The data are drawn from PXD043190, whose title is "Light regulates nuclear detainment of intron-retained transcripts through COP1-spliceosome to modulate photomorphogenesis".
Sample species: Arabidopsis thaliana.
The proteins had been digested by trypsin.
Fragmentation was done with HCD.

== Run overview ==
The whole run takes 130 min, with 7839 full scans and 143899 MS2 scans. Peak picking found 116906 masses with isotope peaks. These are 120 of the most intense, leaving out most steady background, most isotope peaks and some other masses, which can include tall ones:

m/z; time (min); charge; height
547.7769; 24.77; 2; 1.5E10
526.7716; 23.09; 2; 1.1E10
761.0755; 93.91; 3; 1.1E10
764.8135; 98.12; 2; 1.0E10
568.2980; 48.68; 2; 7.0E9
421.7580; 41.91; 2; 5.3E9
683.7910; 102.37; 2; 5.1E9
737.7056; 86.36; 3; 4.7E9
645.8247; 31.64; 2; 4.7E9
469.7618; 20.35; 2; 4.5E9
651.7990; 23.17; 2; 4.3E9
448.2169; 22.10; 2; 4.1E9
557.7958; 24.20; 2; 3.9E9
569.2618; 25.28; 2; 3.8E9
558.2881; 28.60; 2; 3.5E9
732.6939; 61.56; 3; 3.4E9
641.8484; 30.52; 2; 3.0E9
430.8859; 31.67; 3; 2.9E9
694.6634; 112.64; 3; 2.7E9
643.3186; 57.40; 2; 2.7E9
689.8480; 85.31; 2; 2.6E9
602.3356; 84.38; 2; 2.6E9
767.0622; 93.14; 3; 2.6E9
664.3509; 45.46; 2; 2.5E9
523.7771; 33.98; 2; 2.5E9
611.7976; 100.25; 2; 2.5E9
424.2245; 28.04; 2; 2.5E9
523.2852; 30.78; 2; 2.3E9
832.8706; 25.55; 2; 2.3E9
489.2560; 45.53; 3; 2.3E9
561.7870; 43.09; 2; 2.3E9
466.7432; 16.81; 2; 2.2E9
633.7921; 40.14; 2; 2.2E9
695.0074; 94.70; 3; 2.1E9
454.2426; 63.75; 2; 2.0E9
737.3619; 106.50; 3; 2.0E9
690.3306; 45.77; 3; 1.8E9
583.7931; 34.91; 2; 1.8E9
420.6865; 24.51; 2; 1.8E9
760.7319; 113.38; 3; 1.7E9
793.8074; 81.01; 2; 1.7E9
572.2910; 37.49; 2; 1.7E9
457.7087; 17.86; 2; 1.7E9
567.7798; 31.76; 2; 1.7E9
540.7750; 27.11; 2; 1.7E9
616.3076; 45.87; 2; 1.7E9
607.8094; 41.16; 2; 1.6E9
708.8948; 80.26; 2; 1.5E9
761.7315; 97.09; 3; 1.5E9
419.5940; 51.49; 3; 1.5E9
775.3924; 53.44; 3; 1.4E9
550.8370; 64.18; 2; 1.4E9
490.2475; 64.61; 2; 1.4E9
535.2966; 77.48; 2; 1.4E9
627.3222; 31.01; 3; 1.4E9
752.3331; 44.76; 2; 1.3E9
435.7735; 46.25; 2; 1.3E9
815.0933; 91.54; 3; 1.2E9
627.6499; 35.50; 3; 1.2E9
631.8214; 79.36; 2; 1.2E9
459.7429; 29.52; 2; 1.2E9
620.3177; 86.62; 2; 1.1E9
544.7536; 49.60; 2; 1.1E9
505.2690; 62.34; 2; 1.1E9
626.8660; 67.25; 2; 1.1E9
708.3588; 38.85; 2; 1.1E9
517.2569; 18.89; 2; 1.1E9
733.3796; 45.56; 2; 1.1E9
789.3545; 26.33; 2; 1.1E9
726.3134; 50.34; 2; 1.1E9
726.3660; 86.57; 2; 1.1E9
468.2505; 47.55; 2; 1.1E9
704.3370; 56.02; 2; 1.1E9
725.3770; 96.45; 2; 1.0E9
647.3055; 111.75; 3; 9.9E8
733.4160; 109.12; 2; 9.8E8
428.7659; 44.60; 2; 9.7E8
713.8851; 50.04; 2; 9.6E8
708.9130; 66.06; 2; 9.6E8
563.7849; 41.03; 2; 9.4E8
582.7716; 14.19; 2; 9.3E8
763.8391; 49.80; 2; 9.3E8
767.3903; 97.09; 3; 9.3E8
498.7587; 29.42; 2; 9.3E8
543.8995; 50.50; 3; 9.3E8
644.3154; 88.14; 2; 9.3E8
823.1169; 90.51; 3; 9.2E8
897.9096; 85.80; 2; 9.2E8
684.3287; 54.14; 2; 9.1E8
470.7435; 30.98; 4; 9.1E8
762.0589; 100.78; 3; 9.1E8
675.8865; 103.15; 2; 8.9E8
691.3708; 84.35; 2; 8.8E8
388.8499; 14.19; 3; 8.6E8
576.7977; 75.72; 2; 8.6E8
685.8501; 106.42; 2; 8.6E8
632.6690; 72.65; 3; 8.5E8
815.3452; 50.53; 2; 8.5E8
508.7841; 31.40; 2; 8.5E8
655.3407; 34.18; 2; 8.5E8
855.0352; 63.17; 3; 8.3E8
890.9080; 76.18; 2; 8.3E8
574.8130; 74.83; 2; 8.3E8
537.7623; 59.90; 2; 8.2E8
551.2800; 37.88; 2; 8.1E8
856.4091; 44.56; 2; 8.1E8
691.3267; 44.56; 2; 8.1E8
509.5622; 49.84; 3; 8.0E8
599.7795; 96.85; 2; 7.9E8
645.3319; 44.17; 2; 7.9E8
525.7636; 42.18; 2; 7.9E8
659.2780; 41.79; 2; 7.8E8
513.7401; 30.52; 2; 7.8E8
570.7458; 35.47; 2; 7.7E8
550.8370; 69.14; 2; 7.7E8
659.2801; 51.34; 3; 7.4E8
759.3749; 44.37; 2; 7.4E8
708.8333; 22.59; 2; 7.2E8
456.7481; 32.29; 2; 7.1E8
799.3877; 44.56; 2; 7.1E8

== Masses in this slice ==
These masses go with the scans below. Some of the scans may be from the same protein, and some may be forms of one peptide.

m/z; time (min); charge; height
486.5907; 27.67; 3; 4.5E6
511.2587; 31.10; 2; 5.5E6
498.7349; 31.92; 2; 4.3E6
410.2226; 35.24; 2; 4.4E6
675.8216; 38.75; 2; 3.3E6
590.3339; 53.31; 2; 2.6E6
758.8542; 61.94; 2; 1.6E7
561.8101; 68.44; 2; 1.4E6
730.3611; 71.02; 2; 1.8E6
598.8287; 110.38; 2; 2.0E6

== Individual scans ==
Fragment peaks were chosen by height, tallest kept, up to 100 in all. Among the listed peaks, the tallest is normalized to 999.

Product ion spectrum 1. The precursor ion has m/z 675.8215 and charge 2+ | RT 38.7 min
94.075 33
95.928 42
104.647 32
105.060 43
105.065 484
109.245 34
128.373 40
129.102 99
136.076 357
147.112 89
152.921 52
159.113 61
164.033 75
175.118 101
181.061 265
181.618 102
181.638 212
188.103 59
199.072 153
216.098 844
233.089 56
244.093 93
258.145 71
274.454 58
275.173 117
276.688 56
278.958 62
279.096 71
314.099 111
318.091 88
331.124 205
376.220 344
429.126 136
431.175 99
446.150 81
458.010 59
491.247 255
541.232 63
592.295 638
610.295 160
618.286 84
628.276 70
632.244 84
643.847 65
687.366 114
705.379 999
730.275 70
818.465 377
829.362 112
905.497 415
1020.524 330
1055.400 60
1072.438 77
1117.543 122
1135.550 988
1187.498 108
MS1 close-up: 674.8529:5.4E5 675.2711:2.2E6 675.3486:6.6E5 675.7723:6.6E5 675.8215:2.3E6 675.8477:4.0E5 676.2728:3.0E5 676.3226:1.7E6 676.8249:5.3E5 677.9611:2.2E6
Candidate: SQDDSILTDTQK
Conf.: 0.99
Annotation: 129.102 is y1-18 | 147.112 is y1 | 188.103 is a2 | 199.072 is b2-17 | 216.098 is b2 | 244.093 is internal QD | 258.145 is y2-17 | 275.173 is y2 | 314.099 is b3-17 | 331.124 is b3 | 376.220 is y3 | 429.126 is b4-17 | 431.175 is internal DDSI | 446.150 is b4 | 491.247 is y4 | 592.295 is y5 | 687.366 is y6-18 | 705.379 is y6 | 818.465 is y7 | 905.497 is y8 | 1020.524 is y9 | 1117.543 is y10-18 | 1135.550 is y10 | 1187.498 is b11-17

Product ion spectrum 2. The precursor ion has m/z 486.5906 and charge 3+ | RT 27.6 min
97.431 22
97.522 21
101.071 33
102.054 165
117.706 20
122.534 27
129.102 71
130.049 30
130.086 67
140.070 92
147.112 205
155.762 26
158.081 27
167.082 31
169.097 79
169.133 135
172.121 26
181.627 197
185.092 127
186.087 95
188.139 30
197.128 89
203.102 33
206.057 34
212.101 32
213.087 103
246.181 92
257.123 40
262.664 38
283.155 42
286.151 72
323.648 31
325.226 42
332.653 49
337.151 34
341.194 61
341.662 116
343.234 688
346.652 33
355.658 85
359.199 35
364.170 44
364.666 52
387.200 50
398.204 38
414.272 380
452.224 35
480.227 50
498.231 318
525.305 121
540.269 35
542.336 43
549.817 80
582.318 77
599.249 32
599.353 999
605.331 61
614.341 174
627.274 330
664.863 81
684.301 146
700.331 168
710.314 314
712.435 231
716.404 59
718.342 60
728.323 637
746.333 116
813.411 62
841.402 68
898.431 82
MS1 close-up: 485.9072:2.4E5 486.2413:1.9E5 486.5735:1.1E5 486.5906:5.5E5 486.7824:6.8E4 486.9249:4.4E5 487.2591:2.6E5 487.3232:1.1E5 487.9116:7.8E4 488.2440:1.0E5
Candidate: ETERETLGQAPVK
Conf.: 0.99
Annotation: 101.071 is immonium Q | 102.054 is a1 | 129.102 is y1-18 | 130.086 is y1-17 | 147.112 is y1 | 169.097 is internal AP | 169.133 is internal PV-28 | 172.121 is y3^2+ | 186.087 is internal GQ | 197.128 is internal PV | 203.102 is a2 | 213.087 is b2-18 | 246.181 is y2 | 257.123 is internal GQA | 286.151 is internal ER | 325.226 is y3-18 | 343.234 is y3 | 364.666 is b6-18^2+ | 387.200 is internal TER | 414.272 is y4 | 498.231 is b4-18 | 525.305 is y5-17 | 542.336 is y5 | 549.817 is y10^2+ | 599.353 is y6 | 605.331 is y11-18^2+ | 614.341 is y11^2+ | 627.274 is b5-18 | 664.863 is y12^2+ | 712.435 is y7 | 718.342 is a6 | 728.323 is b6-18 | 746.333 is b6 | 841.402 is b7-18 | 898.431 is b8-18

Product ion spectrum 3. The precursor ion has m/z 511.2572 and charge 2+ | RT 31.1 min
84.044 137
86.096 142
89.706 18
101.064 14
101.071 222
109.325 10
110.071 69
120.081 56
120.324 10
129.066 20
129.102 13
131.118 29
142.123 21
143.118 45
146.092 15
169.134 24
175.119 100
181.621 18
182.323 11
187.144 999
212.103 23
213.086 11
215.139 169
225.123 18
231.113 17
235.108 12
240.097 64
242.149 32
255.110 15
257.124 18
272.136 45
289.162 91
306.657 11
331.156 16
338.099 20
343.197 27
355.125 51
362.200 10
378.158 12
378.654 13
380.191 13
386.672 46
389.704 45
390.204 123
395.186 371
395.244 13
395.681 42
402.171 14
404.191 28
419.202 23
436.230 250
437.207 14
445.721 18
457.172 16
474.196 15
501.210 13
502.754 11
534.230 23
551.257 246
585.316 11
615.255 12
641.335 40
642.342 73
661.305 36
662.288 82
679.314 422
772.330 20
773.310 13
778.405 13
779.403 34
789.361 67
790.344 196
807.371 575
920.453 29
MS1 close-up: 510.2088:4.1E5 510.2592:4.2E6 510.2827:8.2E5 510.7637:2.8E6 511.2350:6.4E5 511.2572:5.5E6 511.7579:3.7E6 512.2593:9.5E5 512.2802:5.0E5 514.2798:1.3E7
Candidate: TLQQDFNR
Conf.: 0.99
Annotation: 84.044 is immonium Q-17 | 86.096 is immonium L/I | 101.071 is immonium Q | 120.081 is immonium F | 175.119 is y1 | 187.144 is a2 | 215.139 is b2 | 242.149 is internal LQ | 257.124 is internal QQ | 272.136 is y2-17 | 289.162 is y2 | 331.156 is y5-18^2+ | 343.197 is b3 | 395.186 is y6-18^2+ | 395.681 is y6-17^2+ | 404.191 is y6^2+ | 419.202 is y3-17 | 436.230 is y3 | 534.230 is y4-17 | 551.257 is y4 | 661.305 is y5-18 | 662.288 is y5-17 | 679.314 is y5 | 789.361 is y6-18 | 790.344 is y6-17 | 807.371 is y6 | 920.453 is y7

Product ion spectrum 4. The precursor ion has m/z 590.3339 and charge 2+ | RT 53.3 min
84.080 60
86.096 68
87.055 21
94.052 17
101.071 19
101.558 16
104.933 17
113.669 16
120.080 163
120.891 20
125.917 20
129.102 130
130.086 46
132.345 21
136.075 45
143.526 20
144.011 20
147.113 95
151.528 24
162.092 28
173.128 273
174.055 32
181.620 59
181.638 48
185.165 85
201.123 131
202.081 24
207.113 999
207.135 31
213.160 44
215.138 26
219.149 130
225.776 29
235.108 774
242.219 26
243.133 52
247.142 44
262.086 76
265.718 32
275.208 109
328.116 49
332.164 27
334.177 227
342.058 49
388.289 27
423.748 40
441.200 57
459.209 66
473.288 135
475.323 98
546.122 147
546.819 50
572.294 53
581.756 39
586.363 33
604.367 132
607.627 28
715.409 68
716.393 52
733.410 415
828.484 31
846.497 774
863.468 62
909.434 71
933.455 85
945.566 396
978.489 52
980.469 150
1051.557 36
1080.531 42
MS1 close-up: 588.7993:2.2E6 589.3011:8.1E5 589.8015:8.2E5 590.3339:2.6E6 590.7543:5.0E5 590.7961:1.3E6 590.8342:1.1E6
Candidate: SFVLEESLKK
Conf.: 0.99
Annotation: 84.080 is immonium K-17 | 86.096 is immonium L/I | 120.080 is immonium F | 129.102 is y1-18 | 130.086 is y1-17 | 147.113 is y1 | 173.128 is internal SL-28 | 185.165 is internal VL-28 | 201.123 is internal SL | 207.113 is a2 | 213.160 is internal VL | 215.138 is internal LE-28 | 219.149 is internal FV-28 | 235.108 is b2 | 243.133 is internal LE | 247.142 is internal FV | 275.208 is y2 | 334.177 is b3 | 388.289 is y3 | 423.748 is y7^2+ | 459.209 is internal LEES | 473.288 is y8^2+ | 475.323 is y4 | 546.819 is y9^2+ | 586.363 is y5-18 | 604.367 is y5 | 716.393 is y6-17 | 733.410 is y6 | 828.484 is y7-18 | 846.497 is y7 | 945.566 is y8

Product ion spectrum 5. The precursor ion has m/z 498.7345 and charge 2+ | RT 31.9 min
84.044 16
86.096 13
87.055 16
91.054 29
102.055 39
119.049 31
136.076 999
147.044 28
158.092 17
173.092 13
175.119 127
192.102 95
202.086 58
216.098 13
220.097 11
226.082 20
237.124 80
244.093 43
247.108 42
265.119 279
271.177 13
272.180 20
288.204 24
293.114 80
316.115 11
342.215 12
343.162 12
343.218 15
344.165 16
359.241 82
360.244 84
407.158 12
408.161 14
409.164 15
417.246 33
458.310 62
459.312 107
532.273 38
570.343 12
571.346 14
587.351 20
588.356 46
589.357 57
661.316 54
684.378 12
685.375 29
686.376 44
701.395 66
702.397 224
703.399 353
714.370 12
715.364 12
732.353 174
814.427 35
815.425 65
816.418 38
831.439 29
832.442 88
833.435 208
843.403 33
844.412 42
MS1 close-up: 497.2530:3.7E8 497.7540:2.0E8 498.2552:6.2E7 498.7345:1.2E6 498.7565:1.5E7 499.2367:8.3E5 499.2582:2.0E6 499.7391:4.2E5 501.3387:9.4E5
Candidate: YTAEDLER
Conf.: 0.98
Annotation: 84.044 is immonium E-18 | 86.096 is immonium L/I | 102.055 is immonium E | 136.076 is immonium Y | 158.092 is y1-17 | 173.092 is internal TA | 175.119 is y1 | 237.124 is a2 | 247.108 is b2-18 | 265.119 is b2 | 316.115 is internal AED | 417.246 is y3 | 532.273 is y4 | 661.316 is y5 | 732.353 is y6
Apparently also in the isolation window: YENEVALR, charge 2, m/z 497.25; its peaks: 288.204 is y2 | 293.114 is b2 | 359.241 is y3 | 407.158 is b3 | 458.310 is y4 | 587.351 is y5 | 701.395 is y6

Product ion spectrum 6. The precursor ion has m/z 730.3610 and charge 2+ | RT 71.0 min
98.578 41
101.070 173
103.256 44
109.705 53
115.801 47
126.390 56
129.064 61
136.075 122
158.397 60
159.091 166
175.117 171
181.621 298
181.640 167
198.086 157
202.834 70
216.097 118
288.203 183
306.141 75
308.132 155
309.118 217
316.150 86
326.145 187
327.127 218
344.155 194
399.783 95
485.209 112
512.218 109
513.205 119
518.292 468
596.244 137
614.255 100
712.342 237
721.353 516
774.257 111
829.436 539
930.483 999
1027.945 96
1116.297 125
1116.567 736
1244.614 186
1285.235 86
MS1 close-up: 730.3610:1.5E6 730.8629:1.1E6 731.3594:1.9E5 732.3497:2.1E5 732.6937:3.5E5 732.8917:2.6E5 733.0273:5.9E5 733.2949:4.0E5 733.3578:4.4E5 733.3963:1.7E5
Candidate: QSQWTVPDTELR
Conf.: 0.99
Annotation: 101.070 is a1 | 159.091 is immonium W | 175.117 is y1 | 198.086 is b2-18 | 216.097 is b2 | 288.203 is y2 | 326.145 is b3-18 | 327.127 is b3-17 | 344.155 is b3 | 512.218 is b4-18 | 513.205 is b4-17 | 518.292 is y4 | 614.255 is b5-17 | 712.342 is b6-18 | 721.353 is prec-18^2+ | 829.436 is y7 | 930.483 is y8 | 1116.567 is y9 | 1244.614 is y10

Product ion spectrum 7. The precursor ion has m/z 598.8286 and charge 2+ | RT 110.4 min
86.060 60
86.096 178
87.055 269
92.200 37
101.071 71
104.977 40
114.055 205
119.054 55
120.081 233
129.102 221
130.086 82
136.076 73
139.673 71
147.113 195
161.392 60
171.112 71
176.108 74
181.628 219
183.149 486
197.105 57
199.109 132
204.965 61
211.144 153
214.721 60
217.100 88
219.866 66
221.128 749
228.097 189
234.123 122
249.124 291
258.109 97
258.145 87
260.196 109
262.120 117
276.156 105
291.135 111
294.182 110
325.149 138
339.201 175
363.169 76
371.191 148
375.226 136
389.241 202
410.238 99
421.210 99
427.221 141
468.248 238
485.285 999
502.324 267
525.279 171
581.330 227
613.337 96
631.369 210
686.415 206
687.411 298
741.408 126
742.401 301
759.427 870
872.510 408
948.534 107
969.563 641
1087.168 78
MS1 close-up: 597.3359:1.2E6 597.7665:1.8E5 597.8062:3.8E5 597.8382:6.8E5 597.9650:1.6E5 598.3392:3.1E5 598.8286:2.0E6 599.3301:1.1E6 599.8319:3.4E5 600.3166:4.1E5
Candidate: (+42.01)-ANPIQEILEK
Conf.: 0.50
Also possible: (+42.01)-ANPIQEIIEK (prob. 0.50)
Annotation, assuming the first: 86.060 is a1 | 86.096 is immonium L/I | 87.055 is immonium N | 101.071 is immonium Q | 114.055 is b1 | 129.102 is y1-18 | 130.086 is y1-17 | 147.113 is y1 | 183.149 is internal PI-28 | 211.144 is internal PI | 228.097 is b2 | 258.109 is internal QE | 258.145 is y2-18 | 276.156 is y2 | 325.149 is b3 | 339.201 is internal PIQ | 371.191 is internal IQE | 389.241 is y3 | 421.210 is b4-17 | 468.248 is internal PIQE | 485.285 is y8^2+ | 502.324 is y4 | 581.330 is internal PIQEI | 631.369 is y5 | 741.408 is y6-18 | 742.401 is y6-17 | 759.427 is y6 | 872.510 is y7 | 969.563 is y8

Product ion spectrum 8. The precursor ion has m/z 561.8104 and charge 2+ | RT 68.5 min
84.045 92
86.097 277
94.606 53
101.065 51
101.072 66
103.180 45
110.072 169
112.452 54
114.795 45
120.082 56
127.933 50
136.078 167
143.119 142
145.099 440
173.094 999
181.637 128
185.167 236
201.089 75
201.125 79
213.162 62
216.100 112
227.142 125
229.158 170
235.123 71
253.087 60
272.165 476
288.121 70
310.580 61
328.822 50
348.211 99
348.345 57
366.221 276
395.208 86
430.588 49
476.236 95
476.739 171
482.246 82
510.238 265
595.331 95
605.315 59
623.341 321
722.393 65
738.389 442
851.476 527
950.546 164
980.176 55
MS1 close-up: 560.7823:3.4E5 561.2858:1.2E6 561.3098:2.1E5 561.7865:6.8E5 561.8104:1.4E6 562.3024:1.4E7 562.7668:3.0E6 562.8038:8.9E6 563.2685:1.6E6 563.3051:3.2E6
Candidate: TAVLDGTVHPL
Conf.: 0.99
Annotation: 86.097 is immonium L/I | 110.072 is immonium H | 145.099 is a2 | 173.094 is b2 | 185.167 is internal VL-28 | 201.125 is internal TV | 213.162 is internal VL | 229.158 is y2 | 235.123 is internal HP | 272.165 is b3 | 348.211 is y3-18 | 366.221 is y3 | 395.208 is internal GTVH | 738.389 is y7 | 851.476 is y8 | 950.546 is y9

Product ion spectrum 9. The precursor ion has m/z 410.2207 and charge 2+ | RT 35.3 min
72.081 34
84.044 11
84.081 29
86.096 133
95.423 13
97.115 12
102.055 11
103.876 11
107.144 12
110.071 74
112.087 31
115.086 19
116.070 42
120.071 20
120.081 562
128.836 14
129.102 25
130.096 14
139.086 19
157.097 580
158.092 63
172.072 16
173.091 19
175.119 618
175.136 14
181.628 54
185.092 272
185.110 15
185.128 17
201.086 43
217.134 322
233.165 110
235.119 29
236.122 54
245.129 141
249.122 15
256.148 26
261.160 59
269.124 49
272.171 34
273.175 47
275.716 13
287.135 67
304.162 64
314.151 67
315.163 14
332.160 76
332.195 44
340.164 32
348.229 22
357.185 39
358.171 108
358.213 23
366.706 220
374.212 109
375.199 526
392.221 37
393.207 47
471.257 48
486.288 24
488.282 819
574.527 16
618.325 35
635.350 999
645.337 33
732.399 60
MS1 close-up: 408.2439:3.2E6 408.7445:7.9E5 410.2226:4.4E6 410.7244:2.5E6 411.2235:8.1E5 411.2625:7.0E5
Candidate: SPFLAER
Conf.: 0.99
Annotation: 84.044 is immonium E-18 | 86.096 is immonium L/I | 102.055 is immonium E | 112.087 is immonium R-17 | 120.081 is immonium F | 157.097 is a2 | 158.092 is y1-17 | 173.091 is internal AE-28 | 175.119 is y1 | 185.092 is b2 | 185.128 is internal LA | 201.086 is internal AE | 217.134 is internal PF-28 | 233.165 is internal FL-28 | 245.129 is internal PF | 261.160 is internal FL | 287.135 is y2-17 | 304.162 is y2 | 314.151 is b3-18 | 332.160 is b3 | 332.195 is internal FLA | 357.185 is y3-18 | 358.171 is y3-17 | 358.213 is internal PFL | 366.706 is y6^2+ | 375.199 is y3 | 471.257 is y4-17 | 488.282 is y4 | 618.325 is y5-17 | 635.350 is y5 | 732.399 is y6

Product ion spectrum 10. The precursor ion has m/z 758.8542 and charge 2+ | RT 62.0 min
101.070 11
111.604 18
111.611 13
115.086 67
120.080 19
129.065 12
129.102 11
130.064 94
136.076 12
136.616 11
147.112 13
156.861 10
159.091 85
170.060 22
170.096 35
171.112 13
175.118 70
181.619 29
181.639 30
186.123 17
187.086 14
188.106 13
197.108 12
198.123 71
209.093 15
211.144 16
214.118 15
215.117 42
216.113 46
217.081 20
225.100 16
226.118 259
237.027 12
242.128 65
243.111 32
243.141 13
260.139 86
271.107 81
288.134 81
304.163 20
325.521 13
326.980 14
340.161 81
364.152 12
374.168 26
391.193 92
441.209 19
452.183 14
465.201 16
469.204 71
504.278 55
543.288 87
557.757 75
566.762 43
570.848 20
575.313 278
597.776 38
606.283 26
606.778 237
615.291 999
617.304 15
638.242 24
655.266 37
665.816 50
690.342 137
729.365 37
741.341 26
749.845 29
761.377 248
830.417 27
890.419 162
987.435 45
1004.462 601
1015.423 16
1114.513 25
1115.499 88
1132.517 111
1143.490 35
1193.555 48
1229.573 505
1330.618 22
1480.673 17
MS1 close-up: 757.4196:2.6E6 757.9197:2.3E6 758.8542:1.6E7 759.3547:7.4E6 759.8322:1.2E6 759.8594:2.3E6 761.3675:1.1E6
Candidate: WTPQNEADALSER
Conf.: 0.99
Annotation: 101.070 is immonium Q | 159.091 is immonium W | 175.118 is y1 | 198.123 is internal PQ-28 | 217.081 is internal SE | 226.118 is internal PQ | 243.111 is internal QN | 260.139 is a2 | 288.134 is b2 | 304.163 is y2 | 340.161 is internal PQN | 374.168 is y3-17 | 391.193 is y3 | 441.209 is internal TPQN | 469.204 is internal PQNE | 504.278 is y4 | 557.757 is y10-18^2+ | 566.762 is y10^2+ | 575.313 is y5 | 606.283 is y11-18^2+ | 606.778 is y11-17^2+ | 615.291 is y11^2+ | 655.266 is internal PQNEAD | 665.816 is y12^2+ | 690.342 is y6 | 749.845 is prec-18^2+ | 761.377 is y7 | 890.419 is y8 | 987.435 is y9-17 | 1004.462 is y9 | 1114.513 is y10-18 | 1115.499 is y10-17 | 1132.517 is y10 | 1229.573 is y11 | 1330.618 is y12

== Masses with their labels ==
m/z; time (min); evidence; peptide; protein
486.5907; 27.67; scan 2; ETERETLGQAPVK; Post-GPI attachment to proteins factor 3 (Q9FX73)
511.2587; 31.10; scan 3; TLQQDFNR; FLAP1
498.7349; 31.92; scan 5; YTAEDLER; EXO70A1
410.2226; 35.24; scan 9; SPFLAER; At2g18990
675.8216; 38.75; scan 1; SQDDSILTDTQK; FLAP1
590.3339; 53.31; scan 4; SFVLEESLKK; EXO70A1
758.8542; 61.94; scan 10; WTPQNEADALSER; FLAP1
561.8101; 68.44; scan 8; TAVLDGTVHPL; EXO70A1
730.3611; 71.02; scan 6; QSQWTVPDTELR; EXO70A1
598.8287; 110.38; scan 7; (+42.01)-ANPIQEILEK (I or L uncertain); At2g18990

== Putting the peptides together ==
- Scans 1, 3 and 10: 3 peptides of FLUCTUATING-LIGHT-ACCLIMATION protein 1, chloroplastic (FLAP1, Q8RWI0). These scans cover residues 197-208, 224-231 and 367-379 of its 391 residues.
- Scans 4, 5, 6 and 8: 4 peptides of Exocyst complex component EXO70A1 (EXO70A1, Q9LZD3). These scans cover residues 235-244, 394-404, 566-577 and 615-622 of its 638 residues.
- Scans 7 and 9: 2 peptides of Thioredoxin domain-containing protein 9 homolog (At2g18990, O64628). These scans cover residues 2-11 and 125-131 of its 211 residues.